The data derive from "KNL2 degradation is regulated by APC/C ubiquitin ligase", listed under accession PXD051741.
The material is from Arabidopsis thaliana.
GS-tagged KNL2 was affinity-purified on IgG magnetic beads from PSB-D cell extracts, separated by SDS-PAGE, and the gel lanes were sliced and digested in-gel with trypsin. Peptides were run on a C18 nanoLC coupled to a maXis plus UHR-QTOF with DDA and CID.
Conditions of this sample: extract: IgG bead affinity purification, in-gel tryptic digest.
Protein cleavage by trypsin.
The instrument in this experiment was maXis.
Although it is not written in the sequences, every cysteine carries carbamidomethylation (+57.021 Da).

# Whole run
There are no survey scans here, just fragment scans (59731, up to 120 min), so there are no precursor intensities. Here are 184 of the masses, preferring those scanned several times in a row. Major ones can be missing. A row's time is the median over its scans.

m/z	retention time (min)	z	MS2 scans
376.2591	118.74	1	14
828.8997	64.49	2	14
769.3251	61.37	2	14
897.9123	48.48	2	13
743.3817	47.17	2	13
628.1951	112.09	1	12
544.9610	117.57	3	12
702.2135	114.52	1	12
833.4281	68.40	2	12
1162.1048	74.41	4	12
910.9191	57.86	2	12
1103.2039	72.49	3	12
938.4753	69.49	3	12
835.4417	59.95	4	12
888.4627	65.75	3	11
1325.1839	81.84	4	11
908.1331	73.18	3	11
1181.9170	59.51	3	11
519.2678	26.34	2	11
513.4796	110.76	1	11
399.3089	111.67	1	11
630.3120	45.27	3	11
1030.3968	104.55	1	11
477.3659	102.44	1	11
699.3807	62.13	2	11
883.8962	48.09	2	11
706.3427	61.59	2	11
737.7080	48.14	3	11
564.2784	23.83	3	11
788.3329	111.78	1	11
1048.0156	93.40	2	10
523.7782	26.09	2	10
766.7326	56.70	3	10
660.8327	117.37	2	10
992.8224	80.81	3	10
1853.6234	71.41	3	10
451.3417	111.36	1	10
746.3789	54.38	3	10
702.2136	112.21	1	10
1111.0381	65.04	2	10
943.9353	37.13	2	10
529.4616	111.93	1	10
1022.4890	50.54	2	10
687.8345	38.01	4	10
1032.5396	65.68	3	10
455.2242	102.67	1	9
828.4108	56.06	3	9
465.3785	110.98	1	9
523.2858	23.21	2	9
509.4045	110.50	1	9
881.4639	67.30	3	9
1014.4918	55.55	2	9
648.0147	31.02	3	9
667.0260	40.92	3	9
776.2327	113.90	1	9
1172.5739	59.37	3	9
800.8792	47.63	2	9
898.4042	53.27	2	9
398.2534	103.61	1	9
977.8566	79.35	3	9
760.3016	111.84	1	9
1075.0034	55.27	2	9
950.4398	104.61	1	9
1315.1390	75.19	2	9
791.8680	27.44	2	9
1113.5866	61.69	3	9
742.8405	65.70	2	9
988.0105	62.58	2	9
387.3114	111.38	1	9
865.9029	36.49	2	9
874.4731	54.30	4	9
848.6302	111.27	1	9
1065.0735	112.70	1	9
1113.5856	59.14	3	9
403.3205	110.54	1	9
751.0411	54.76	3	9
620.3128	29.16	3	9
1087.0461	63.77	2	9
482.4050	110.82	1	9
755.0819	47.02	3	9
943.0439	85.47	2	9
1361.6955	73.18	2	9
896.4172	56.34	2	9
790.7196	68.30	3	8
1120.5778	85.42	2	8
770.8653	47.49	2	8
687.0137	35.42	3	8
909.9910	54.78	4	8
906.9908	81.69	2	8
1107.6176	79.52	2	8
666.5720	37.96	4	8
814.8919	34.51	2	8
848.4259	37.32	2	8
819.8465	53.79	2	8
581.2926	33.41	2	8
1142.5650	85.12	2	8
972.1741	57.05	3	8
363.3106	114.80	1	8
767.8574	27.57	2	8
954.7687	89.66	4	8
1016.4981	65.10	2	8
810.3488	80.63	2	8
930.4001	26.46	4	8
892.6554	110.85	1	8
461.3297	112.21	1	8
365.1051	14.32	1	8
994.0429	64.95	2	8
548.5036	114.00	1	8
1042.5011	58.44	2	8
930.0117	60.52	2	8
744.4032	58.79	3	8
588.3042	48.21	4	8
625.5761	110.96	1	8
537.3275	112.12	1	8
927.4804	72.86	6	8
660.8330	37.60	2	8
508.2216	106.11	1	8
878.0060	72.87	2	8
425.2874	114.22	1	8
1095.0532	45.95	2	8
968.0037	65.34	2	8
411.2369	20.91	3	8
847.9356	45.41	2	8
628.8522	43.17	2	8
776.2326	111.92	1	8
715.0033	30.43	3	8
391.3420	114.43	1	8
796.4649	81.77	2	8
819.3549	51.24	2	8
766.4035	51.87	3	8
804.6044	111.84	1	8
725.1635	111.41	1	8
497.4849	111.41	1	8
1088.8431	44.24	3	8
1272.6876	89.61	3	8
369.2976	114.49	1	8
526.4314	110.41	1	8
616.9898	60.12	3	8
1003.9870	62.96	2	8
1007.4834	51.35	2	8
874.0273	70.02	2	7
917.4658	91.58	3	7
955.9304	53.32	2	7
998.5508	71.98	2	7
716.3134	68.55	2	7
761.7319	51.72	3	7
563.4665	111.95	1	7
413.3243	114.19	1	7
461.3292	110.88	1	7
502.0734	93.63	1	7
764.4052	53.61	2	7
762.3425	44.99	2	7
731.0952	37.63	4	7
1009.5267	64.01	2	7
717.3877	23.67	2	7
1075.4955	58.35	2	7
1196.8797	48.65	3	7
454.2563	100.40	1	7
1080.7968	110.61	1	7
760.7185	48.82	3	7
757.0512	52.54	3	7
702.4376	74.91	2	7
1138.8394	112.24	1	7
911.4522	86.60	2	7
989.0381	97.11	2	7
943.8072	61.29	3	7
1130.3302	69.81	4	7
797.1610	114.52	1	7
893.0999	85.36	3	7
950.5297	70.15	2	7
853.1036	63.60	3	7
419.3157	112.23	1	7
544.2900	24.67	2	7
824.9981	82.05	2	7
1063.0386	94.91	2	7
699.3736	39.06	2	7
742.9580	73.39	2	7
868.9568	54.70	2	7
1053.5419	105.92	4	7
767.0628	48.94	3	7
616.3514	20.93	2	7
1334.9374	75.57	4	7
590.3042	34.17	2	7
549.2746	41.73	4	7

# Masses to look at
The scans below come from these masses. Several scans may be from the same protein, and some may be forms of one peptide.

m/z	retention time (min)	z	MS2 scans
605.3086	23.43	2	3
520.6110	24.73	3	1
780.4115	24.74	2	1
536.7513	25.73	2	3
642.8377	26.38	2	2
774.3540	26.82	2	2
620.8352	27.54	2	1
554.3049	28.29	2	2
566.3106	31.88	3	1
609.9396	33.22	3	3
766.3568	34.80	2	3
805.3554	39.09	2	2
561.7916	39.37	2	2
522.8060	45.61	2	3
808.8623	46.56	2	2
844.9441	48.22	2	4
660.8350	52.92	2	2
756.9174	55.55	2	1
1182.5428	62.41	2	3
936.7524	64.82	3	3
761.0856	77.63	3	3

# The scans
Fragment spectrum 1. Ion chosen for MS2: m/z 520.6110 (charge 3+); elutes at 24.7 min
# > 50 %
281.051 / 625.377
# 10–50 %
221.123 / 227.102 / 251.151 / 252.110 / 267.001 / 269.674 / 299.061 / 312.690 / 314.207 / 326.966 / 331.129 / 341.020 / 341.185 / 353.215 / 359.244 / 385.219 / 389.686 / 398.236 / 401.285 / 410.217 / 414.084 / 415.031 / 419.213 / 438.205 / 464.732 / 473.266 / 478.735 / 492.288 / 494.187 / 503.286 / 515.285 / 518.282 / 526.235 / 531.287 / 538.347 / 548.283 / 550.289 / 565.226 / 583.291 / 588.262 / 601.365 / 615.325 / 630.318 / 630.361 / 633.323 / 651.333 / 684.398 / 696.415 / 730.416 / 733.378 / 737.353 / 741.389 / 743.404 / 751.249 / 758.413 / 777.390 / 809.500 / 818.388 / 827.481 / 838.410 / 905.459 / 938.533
Leading candidate: YSQDKEIASHIIR - 0.99
From: DNA replication licensing factor MCM5 (MCM5, O80786)
Interpreted peaks:
ion	m/z
y3	401.29
y4	538.35
y4(2+)	269.67
y5	625.38
y6	696.42
y7	809.50
y8	938.53
b4	494.19

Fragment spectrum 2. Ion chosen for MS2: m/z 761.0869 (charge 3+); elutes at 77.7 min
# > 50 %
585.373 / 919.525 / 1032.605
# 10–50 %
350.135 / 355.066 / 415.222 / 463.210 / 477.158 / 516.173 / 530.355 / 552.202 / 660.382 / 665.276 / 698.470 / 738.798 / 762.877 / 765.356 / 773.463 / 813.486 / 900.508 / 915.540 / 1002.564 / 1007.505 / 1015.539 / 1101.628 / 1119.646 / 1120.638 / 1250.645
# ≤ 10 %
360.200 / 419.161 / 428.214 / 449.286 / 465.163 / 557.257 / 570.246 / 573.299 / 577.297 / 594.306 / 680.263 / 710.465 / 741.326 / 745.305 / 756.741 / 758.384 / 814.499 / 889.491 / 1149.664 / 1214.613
Leading candidate: LVVHLEDLLSFDSDLPSLIR - 0.90
From: DNA replication licensing factor MCM5 (MCM5, O80786)
Interpreted peaks:
ion	m/z
y5	585.37
y6	698.47
y7	813.49
y8	900.51
y9	1015.54
b4	449.29
b8	919.53
b9	1032.61
b10	1119.65
y10-NH3(2+)	573.30
b10-H2O	1101.63
int(SFD)	350.14
int(FDSD)	465.16

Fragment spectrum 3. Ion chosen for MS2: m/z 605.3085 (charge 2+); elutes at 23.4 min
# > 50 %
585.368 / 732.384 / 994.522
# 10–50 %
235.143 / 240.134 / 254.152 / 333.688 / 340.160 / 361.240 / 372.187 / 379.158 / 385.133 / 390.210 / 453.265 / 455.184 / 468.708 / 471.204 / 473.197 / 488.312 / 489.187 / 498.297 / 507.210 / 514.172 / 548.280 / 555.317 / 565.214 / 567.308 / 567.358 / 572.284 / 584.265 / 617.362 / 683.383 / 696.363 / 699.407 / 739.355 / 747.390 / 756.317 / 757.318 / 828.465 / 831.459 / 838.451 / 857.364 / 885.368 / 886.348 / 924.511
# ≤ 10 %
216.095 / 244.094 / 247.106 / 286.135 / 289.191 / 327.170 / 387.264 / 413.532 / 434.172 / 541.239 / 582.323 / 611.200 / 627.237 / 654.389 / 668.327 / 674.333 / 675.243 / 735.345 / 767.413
Leading candidate: SQYVDQQTLK - 0.99
From: DNA replication licensing factor MCM5 (MCM5, O80786)
Interpreted peaks:
ion	m/z
y3	361.24
y5	617.36
y6	732.38
y7	831.46
y8	994.52
b2	216.10
b3	379.16
int(DQQT)	473.20

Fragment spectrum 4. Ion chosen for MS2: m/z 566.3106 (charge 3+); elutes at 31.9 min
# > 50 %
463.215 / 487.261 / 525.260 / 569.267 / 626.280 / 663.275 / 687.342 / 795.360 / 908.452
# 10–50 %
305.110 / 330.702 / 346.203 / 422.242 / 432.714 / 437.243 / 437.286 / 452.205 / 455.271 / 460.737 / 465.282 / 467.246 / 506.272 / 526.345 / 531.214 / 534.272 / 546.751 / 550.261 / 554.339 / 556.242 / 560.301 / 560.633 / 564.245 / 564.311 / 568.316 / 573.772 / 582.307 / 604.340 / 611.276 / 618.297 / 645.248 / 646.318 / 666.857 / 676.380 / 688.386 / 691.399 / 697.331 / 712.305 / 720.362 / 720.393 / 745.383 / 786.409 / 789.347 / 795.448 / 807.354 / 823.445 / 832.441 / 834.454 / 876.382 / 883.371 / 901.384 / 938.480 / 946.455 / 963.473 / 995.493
Leading candidate: RGQIVHNDELLGFAK - 0.90
From: Mitochondrial proton/calcium exchanger protein (LETM1, F4J9G6)
Interpreted peaks:
ion	m/z
y4	422.24
b4	455.27
b5	554.34
b6	691.40
b6(2+)	346.20
b8(2+)	460.74
b9(2+)	525.26
b12(2+)	666.86
a5	526.35
parent-H2O(3+)	560.30
parent-NH3(3+)	560.63

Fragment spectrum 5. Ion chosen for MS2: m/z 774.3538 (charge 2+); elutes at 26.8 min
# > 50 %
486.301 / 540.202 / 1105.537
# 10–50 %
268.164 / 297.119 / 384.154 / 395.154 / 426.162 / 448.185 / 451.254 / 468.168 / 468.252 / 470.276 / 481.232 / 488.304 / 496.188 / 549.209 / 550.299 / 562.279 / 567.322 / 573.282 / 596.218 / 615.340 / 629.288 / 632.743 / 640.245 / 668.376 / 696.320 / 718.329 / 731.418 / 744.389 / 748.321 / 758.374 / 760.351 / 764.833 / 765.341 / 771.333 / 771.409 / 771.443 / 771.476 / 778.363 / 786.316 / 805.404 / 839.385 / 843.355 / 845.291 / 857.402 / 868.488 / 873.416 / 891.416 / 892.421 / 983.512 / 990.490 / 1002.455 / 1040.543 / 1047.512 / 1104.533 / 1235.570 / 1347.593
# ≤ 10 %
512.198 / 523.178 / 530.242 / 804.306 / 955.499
Leading candidate: EANEGGVM[+15.9949]EEPLTR - 0.99
From: DNA replication licensing factor MCM5 (MCM5, O80786)
Interpreted peaks:
ion	m/z
y4	486.30
y5	615.34
y6	744.39
y7	891.42
y8	990.49
y9	1047.51
y10	1104.53
b8	804.31
y7-H2O	873.42
y9-CH4SO	983.51
b3-H2O	297.12
b4-H2O	426.16
b6-H2O	540.20
b7-NH3	640.25
b8-H2O	786.32
parent-H2O(2+)	765.34

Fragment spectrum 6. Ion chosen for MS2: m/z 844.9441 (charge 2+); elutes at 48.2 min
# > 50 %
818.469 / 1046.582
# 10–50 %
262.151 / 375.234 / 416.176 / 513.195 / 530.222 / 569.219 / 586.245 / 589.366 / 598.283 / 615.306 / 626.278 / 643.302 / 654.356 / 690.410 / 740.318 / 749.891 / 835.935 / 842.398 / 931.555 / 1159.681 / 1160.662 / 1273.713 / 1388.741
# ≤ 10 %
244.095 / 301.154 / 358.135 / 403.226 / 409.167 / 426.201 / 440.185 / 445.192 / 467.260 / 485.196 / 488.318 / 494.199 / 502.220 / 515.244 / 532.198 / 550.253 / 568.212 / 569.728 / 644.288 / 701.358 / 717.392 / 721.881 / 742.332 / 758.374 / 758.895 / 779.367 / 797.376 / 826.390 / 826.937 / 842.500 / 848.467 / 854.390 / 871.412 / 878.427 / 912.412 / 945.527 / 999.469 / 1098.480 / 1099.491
Leading candidate: TAQDNIDLQTTILSR - 0.99
From: DNA replication licensing factor MCM5 (MCM5, O80786)
Interpreted peaks:
ion	m/z
y2	262.15
y3	375.23
y4	488.32
y5	589.37
y6	690.41
y7	818.47
y8	931.56
y9	1046.58
y10	1159.68
y11	1273.71
y12	1388.74
y13(2+)	758.90
b3	301.15
b4	416.18
b5	530.22
b6	643.30
b8	871.41
b9	999.47
y13-H2O(2+)	749.89
b5-NH3	513.20
b6-NH3	626.28
b7-H2O	740.32
b8-NH3	854.39
a6	615.31
parent-H2O(2+)	835.94
int(QDN)	358.14

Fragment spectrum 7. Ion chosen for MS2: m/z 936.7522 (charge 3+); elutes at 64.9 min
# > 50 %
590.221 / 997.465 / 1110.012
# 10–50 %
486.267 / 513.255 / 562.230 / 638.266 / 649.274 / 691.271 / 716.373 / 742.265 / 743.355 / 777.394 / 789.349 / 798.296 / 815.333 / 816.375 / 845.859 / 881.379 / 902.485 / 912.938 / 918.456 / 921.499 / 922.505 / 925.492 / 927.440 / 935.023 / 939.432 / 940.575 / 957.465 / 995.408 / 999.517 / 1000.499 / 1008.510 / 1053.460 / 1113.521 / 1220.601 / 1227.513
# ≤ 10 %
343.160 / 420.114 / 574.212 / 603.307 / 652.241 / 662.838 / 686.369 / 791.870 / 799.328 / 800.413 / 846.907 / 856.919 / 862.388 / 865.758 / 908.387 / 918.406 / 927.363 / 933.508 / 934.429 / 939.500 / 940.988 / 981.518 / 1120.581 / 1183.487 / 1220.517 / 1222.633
Leading candidate: SCDNIPQPGEEPCPLDPWMVVPDR - 0.90
From: DNA replication licensing factor MCM5 (MCM5, O80786)
Interpreted peaks:
ion	m/z
y4	486.27
y6	716.37
y8	999.52
y11(2+)	662.84
y17(2+)	997.47
y19(2+)	1110.01
b5	590.22
b7	815.33
b7-NH3	798.30
a5	562.23
int(DNI)	343.16

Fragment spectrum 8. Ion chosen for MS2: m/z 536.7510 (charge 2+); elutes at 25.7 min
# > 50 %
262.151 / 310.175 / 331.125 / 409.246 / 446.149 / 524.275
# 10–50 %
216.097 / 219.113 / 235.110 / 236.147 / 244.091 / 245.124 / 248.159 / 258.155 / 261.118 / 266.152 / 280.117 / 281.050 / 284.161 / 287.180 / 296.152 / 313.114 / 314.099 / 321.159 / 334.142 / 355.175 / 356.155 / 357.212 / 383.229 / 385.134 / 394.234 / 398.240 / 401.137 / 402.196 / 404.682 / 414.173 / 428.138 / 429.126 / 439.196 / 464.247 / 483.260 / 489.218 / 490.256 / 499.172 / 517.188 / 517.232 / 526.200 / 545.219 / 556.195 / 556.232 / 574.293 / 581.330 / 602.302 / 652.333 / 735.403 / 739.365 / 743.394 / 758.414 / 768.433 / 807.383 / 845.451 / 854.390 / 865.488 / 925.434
Leading candidate: FADSQDVYK - 0.99
From: DNA replication licensing factor MCM5 (MCM5, O80786)
Interpreted peaks:
ion	m/z
y2	310.18
y3	409.25
y4	524.28
y5	652.33
y6	739.37
y7	854.39
y8	925.43
b2	219.11
b3	334.14
int(DSQ-H2O)	313.11
int(DSQ)	331.13

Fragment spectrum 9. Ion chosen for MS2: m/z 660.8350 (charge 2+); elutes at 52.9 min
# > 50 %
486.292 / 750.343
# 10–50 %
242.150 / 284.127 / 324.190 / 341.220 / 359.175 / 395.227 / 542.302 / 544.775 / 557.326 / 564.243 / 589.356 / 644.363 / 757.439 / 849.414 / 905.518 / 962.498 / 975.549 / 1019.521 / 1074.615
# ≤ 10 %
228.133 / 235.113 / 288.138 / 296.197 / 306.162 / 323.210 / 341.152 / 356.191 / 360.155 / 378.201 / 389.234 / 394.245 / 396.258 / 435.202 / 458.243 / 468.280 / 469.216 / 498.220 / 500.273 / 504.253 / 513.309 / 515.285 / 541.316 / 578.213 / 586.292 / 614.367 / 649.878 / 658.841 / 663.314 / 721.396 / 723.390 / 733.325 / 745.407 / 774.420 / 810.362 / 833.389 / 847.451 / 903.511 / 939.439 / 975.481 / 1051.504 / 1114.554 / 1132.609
Leading candidate: GMLGLVSVEEMR - 0.99
From: Mitochondrial proton/calcium exchanger protein (LETM1, F4J9G6)
Interpreted peaks:
ion	m/z
y2	306.16
y3	435.20
y4	564.24
y5	663.31
y6	750.34
y7	849.41
y8	962.50
y9	1019.52
y10	1132.61
b4	359.18
y6-NH3	733.33

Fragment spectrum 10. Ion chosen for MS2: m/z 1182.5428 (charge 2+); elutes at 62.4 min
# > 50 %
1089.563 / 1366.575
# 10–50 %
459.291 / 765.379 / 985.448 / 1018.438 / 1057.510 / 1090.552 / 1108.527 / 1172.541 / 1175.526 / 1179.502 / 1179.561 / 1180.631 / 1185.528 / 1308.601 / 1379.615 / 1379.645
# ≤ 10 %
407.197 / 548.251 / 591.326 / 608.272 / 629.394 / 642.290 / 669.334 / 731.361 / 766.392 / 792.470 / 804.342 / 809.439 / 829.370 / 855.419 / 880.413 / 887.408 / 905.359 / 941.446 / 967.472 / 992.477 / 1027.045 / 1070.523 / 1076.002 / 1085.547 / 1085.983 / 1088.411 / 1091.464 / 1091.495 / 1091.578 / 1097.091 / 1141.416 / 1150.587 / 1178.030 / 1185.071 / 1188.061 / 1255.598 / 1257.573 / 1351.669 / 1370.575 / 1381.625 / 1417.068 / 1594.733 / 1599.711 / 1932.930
Leading candidate: VDIDQADEVAEADEVSSALMEK - 0.90
From: Mitochondrial proton/calcium exchanger protein (LETM1, F4J9G6)
Interpreted peaks:
ion	m/z
y3	407.20
y5	591.33
y7	765.38
y10	1108.53
y11	1179.56
y12	1308.60
y13	1379.65
b9	985.45
b11	1185.53
b15	1599.71
y10-NH3	1091.50

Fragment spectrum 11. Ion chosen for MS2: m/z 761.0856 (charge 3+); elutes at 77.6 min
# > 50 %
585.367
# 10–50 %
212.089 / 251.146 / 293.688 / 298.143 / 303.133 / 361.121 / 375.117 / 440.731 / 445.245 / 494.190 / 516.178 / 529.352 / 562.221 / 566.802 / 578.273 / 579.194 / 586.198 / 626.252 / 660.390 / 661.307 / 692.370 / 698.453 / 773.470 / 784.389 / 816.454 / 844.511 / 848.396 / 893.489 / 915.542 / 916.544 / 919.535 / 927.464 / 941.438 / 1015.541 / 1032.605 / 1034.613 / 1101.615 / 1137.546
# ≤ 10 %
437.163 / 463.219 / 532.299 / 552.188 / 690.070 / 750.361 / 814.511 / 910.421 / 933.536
Same precursor as scan 2 and at about the same time. The peaks in common include scan 2's b8, b9, y5, y6 and y9.
Leading candidate: LVVHLEDLLSFDSDLPSLIR - 0.90
From: DNA replication licensing factor MCM5 (MCM5, O80786)
Interpreted peaks:
ion	m/z
y5	585.37
y6	698.45
y9	1015.54
b8	919.54
b9	1032.61
b10-H2O	1101.62
int(SFDS)	437.16
int(LSFD)	463.22

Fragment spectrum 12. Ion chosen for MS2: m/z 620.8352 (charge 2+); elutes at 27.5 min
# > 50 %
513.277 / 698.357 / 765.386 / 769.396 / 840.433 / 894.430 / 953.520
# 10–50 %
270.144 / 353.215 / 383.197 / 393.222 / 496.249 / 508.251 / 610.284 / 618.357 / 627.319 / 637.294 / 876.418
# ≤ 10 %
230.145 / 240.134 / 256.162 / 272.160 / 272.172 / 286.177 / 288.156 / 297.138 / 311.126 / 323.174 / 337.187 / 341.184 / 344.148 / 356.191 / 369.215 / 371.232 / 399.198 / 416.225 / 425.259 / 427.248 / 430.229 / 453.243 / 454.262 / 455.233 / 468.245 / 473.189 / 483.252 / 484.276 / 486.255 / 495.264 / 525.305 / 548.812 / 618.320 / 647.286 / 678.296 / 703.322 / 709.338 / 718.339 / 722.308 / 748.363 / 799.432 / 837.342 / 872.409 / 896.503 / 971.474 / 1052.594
Leading candidate: TSVLAAANPPSGR - 0.99
From: DNA replication licensing factor MCM5 (MCM5, O80786)
Interpreted peaks:
ion	m/z
y4	416.23
y5	513.28
y6	627.32
y7	698.36
y8	769.40
y9	840.43
y10	953.52
y11	1052.59
b3	288.16
y4-NH3	399.20
y5-H2O	495.26
y5-NH3	496.25
b3-H2O	270.14
b5-H2O	454.26
b6-H2O	525.31
int(SVLA)	371.23
Looks chimeric with: DDIEKEDAFR, charge 2, m/z 619.29; its peaks: b3 344.15, y3 393.22, b4 473.19, y4 508.25, y5 637.29, y6 765.39, y7 894.43

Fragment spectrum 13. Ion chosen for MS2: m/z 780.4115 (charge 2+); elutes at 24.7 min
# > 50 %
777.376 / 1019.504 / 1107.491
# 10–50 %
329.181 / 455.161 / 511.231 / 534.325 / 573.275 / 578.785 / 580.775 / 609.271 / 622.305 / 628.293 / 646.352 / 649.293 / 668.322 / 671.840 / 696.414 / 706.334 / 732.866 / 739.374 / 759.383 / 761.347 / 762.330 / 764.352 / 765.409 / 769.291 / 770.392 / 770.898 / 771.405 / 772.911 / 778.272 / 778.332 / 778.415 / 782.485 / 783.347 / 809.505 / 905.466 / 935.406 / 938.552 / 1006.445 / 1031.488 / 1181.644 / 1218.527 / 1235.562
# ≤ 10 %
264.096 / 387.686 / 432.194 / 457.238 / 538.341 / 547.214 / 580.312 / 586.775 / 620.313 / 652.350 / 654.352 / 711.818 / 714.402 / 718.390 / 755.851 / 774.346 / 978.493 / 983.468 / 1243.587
The same neutral mass as scan 1, at another charge and at about the same time. The peaks in common include scan 1's y4, y6, y7 and y8.
Leading candidate: YSQDKEIASHIIR - 0.90
From: DNA replication licensing factor MCM5 (MCM5, O80786)
Interpreted peaks:
ion	m/z
y4	538.34
y6	696.41
y7	809.51
y8	938.55
y10	1181.64
y11-H2O(2+)	646.35
b11-NH3(2+)	628.29
parent-H2O(2+)	771.41

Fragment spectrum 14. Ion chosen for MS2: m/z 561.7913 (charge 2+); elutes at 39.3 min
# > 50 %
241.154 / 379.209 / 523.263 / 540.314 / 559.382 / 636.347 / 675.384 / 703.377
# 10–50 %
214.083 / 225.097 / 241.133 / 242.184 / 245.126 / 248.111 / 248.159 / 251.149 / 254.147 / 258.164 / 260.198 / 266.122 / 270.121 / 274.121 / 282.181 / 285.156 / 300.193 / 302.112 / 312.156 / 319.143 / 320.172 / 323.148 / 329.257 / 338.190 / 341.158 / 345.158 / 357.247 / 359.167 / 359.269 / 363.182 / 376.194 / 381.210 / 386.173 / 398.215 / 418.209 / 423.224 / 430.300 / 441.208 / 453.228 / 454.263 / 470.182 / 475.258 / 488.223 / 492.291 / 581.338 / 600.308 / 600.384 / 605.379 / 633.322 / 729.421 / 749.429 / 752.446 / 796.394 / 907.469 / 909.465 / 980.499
Leading candidate: AAACLLFGGSR - 0.99
From: DNA replication licensing factor MCM5 (MCM5, O80786)
Interpreted peaks:
ion	m/z
y4	376.19
y5	523.26
y6	636.35
y7	749.43
y8	909.47
y9	980.50
y2-NH3	245.13
y4-NH3	359.17

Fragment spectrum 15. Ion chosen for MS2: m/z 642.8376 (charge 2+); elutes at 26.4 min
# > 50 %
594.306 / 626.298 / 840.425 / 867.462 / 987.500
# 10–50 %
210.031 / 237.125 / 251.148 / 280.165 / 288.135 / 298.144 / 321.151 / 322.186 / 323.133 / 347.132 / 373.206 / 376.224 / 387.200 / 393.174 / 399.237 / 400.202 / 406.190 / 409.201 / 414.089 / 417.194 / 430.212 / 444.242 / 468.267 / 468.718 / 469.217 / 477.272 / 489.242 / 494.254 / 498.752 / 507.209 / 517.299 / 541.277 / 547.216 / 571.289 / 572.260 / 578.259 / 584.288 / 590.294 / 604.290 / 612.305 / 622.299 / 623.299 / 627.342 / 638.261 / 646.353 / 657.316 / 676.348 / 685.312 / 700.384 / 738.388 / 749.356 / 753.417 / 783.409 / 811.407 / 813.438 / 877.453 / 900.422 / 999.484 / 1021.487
Leading candidate: PSIFGHEDVKR - 0.99
From: DNA replication licensing factor MCM5 (MCM5, O80786)
Interpreted peaks:
ion	m/z
y4	517.30
y5	646.35
y6	783.41
y7	840.43
y8	987.50
y8(2+)	494.25
y10(2+)	594.31
b3-H2O	280.17

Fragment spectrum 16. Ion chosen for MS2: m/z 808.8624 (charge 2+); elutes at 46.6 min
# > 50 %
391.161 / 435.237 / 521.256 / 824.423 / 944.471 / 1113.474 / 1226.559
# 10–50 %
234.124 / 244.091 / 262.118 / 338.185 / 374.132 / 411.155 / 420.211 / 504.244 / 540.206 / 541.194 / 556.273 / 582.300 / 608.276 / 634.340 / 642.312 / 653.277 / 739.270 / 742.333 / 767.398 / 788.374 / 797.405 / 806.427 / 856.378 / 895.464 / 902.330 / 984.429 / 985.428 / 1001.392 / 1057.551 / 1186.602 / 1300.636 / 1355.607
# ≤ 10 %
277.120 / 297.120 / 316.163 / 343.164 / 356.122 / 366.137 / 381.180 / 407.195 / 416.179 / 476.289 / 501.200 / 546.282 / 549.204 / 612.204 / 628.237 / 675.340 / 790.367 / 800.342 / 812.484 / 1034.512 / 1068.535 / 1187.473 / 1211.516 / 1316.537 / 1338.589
Leading candidate: NFEIEQNCFPYR - 0.99
From: DNA replication licensing factor MCM5 (MCM5, O80786)
Interpreted peaks:
ion	m/z
y2	338.19
y3	435.24
y4	582.30
y5	742.33
y6	856.38
y7	984.43
y8	1113.47
y9	1226.56
y10	1355.61
b2	262.12
b3	391.16
b4	504.24
y10-NH3	1338.59
b3-NH3	374.13
a2	234.12
parent-NH3(2+)	800.34
int(FE)	277.12
Looks chimeric with: EGQNEIFYITGESK, charge 2, m/z 807.89; its peaks: y4 420.21, y5 521.26, y6 634.34, y7 797.41, y8 944.47, y9 1057.55, y10 1186.60, y11 1300.64

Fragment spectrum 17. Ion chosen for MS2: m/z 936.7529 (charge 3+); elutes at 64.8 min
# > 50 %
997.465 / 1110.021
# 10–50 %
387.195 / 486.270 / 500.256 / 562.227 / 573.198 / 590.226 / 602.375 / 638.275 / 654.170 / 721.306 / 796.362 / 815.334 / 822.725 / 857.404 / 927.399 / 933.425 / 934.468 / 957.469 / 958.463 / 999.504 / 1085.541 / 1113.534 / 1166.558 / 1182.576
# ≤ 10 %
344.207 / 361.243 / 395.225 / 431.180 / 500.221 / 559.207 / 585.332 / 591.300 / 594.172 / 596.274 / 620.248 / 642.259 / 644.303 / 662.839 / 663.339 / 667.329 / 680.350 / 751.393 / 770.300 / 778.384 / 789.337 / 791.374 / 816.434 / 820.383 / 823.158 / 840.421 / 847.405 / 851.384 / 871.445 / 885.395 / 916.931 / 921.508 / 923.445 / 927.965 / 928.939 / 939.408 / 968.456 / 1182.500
The same precursor as scan 7 and at about the same time. The peaks in common include scan 7's b5, b7, y4, y8, y11(2+), y17(2+) and y19(2+).
Leading candidate: SCDNIPQPGEEPCPLDPWMVVPDR - 0.90
From: DNA replication licensing factor MCM5 (MCM5, O80786)
Interpreted peaks:
ion	m/z
y3	387.20
y4	486.27
y5	585.33
y8	999.50
y8(2+)	500.26
y11(2+)	662.84
y13(2+)	791.37
y17(2+)	997.47
y19(2+)	1110.02
y20(2+)	1166.56
b5	590.23
b7	815.33
y14-NH3(2+)	847.41
b5-NH3	573.20
a5	562.23
int(PQPGEE)	638.28
y11(2+) M+1	663.34

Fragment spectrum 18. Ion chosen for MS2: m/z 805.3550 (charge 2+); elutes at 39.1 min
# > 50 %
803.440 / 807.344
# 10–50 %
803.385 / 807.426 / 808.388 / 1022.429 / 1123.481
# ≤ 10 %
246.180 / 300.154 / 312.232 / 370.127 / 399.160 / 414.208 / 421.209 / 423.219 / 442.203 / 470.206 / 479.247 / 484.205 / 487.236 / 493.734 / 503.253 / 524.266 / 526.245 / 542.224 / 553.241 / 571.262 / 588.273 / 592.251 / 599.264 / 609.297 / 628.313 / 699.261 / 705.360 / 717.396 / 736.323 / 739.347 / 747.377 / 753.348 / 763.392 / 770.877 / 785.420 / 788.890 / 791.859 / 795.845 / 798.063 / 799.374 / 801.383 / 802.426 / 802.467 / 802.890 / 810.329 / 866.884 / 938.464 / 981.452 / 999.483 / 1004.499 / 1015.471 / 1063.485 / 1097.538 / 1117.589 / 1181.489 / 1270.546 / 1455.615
Leading candidate: GPANFTPDEEEEFK - 0.90
From: DNA replication licensing factor MCM5 (MCM5, O80786)
Interpreted peaks:
ion	m/z
y3	423.22
y8	1022.43
y9	1123.48
y10	1270.55
y12	1455.62
b5	487.24
b6	588.27
y9-H2O(2+)	553.24
b5-NH3	470.21
b6-NH3	571.26

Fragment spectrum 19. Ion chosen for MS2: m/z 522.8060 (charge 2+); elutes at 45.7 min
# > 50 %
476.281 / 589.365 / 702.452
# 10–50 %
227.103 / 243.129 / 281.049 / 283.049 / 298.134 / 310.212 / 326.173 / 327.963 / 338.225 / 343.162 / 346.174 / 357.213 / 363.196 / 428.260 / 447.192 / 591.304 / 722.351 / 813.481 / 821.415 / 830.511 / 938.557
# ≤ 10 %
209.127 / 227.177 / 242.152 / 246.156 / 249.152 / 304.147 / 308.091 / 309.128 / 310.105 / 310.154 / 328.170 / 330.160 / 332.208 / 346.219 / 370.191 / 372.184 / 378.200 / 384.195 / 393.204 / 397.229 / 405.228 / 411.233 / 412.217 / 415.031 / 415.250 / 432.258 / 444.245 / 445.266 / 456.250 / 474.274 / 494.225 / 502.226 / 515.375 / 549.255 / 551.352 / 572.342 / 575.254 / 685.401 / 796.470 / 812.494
Leading candidate: DVQILLTSR - 0.99
From: DNA replication licensing factor MCM5 (MCM5, O80786)
Interpreted peaks:
ion	m/z
y3	363.20
y4	476.28
y5	589.37
y6	702.45
y7	830.51
b3	343.16
b4	456.25
y3-NH3	346.17
y5-NH3	572.34
y7-H2O	812.49
y7-NH3	813.48
int(IL)	227.18
int(QI)	242.15

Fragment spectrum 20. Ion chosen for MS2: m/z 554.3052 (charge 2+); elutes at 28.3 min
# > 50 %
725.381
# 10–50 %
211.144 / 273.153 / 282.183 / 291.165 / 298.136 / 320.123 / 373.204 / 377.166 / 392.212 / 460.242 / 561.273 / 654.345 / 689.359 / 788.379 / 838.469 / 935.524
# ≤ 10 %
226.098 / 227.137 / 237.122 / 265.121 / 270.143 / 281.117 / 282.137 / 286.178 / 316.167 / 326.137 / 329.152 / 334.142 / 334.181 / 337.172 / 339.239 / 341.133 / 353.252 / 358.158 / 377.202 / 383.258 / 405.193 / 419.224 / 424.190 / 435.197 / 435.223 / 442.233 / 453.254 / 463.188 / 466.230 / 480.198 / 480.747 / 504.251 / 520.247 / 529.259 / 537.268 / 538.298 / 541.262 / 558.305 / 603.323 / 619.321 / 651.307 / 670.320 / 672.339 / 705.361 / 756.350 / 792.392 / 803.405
Leading candidate: TAPIAVYTSGK - 0.99
From: DNA replication licensing factor MCM5 (MCM5, O80786)
Interpreted peaks:
ion	m/z
y3	291.17
y4	392.21
y6	654.35
y7	725.38
y8	838.47
y9	935.52
b3	270.14
y3-H2O	273.15
y5-H2O	537.27
int(PI)	211.14
int(API)	282.18
int(AVYT)	435.22

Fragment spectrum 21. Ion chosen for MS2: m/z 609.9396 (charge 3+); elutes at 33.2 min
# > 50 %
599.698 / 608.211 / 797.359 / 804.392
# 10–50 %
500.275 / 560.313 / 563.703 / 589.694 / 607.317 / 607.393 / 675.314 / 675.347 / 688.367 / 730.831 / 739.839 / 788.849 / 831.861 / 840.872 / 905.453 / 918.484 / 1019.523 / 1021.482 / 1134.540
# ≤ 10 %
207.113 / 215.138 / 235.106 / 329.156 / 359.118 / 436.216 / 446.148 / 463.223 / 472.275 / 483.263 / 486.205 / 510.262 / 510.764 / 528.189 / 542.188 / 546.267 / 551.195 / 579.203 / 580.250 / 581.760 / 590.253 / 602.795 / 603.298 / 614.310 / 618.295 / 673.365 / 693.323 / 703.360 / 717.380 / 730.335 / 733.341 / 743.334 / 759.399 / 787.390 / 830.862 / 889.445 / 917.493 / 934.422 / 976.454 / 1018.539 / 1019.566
Leading candidate: FSDENTDSKEDNWLK - 0.99
From: DNA replication licensing factor MCM5 (MCM5, O80786)
Interpreted peaks:
ion	m/z
y4	560.31
y5	675.35
y6	804.39
y8	1019.52
y8(2+)	510.26
y9	1134.54
y10(2+)	618.30
y11(2+)	675.31
y12(2+)	739.84
y13(2+)	797.36
y14(2+)	840.87
b2	235.11
y12-H2O(2+)	730.83
y13-NH3(2+)	788.85
y14-H2O(2+)	831.86
a2	207.11
int(DEN)	359.12
int(SDEN)	446.15
y8(2+) M+1	510.76

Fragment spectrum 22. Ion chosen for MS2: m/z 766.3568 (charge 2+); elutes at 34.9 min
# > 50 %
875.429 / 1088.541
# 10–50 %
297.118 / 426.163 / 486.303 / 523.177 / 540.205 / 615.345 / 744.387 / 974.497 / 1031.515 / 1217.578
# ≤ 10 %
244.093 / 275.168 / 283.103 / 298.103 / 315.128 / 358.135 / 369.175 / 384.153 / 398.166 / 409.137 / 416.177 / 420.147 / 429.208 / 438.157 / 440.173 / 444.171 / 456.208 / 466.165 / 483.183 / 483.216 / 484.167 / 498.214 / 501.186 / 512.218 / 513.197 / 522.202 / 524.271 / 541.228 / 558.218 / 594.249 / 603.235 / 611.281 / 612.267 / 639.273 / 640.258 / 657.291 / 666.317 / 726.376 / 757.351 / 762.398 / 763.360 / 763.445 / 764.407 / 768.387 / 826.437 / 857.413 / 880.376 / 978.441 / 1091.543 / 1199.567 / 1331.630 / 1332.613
Against scan 5, this peptide measures about 15.99 Da lighter. The peaks in common include that scan's y4, y5 and y6. Moved by the same mass: scan 5's y7 to 875.43, y8 to 974.50, y9 to 1031.52, y10 to 1088.54.
Leading candidate: EANEGGVMEEPLTR - 0.99
From: DNA replication licensing factor MCM5 (MCM5, O80786)
Interpreted peaks:
ion	m/z
y4	486.30
y5	615.35
y6	744.39
y7	875.43
y8	974.50
y9	1031.52
y10	1088.54
y11	1217.58
y12	1331.63
y12(2+)	666.32
b3	315.13
b4	444.17
b6	558.22
b7	657.29
y6-H2O	726.38
y7-H2O	857.41
y7-H2O(2+)	429.21
y11-H2O	1199.57
b3-H2O	297.12
b3-NH3	298.10
b4-H2O	426.16
b5-H2O	483.18
b5-NH3	484.17
b6-H2O	540.21
b7-H2O	639.27
b7-NH3	640.26
a4	416.18
parent-H2O(2+)	757.35
int(NE)	244.09
int(NEGG)	358.14

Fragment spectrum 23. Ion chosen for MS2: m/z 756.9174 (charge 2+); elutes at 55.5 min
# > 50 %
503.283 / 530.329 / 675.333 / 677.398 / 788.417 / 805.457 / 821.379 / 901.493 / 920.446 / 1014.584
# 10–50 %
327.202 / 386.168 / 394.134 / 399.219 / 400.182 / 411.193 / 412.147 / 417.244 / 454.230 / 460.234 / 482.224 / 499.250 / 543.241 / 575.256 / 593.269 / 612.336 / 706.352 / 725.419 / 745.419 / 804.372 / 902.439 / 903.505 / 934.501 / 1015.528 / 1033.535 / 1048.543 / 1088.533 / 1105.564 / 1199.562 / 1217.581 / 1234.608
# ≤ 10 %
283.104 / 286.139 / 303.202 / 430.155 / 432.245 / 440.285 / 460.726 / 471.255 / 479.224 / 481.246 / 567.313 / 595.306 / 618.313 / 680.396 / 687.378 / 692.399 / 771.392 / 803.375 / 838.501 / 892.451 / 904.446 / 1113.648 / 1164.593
Leading candidate: GDINVLLLGDPSTAK - 0.99
From: DNA replication licensing factor MCM5 (MCM5, O80786)
Interpreted peaks:
ion	m/z
y5	503.28
y6	618.31
y7	675.33
y8	788.42
y9	901.49
y10	1014.58
y11	1113.65
b3	286.14
b4	400.18
b5	499.25
b6	612.34
b7	725.42
b8	838.50
y8-NH3	771.39
b5-H2O	481.25
b5-NH3	482.22
b6-NH3	595.31
a5	471.26
int(INV)	327.20
int(INVL)	440.29

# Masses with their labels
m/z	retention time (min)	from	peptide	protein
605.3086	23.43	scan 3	SQYVDQQTLK	MCM5
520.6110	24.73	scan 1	YSQDKEIASHIIR	MCM5
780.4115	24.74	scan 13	YSQDKEIASHIIR	MCM5
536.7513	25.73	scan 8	FADSQDVYK	MCM5
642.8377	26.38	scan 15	PSIFGHEDVKR	MCM5
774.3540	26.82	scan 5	EANEGGVM[+15.9949]EEPLTR	MCM5
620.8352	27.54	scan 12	TSVLAAANPPSGR	MCM5
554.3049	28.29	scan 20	TAPIAVYTSGK	MCM5
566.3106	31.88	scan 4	RGQIVHNDELLGFAK	LETM1
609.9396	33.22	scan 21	FSDENTDSKEDNWLK	MCM5
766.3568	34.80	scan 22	EANEGGVMEEPLTR	MCM5
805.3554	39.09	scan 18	GPANFTPDEEEEFK	MCM5
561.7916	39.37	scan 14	AAACLLFGGSR	MCM5
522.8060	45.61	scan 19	DVQILLTSR	MCM5
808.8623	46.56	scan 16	NFEIEQNCFPYR	MCM5
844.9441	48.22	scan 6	TAQDNIDLQTTILSR	MCM5
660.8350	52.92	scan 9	GMLGLVSVEEMR	LETM1
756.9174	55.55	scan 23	GDINVLLLGDPSTAK	MCM5
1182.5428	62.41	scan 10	VDIDQADEVAEADEVSSALMEK	LETM1
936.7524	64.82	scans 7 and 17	SCDNIPQPGEEPCPLDPWMVVPDR	MCM5
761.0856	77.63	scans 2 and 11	LVVHLEDLLSFDSDLPSLIR	MCM5

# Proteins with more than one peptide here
- Scans 1, 2, 3, 5, 6, 7, 8, 11, 12, 13, 14, 15, 16, 17, 18, 19, 20, 21, 22 and 23: 16 peptides of DNA replication licensing factor MCM5 (MCM5, O80786). These scans cover residues 41-52, 62-81, 106-128, 192-225, 304-317, 319-327, 335-356, 367-381, 391-401, 476-488, 494-508, 521-533 and 541-555 of its 727 residues.
- Scans 4, 9 and 10: 3 peptides of Mitochondrial proton/calcium exchanger protein (LETM1, F4J9G6). These scans cover residues 350-364, 437-448 and 639-660 of its 760 residues.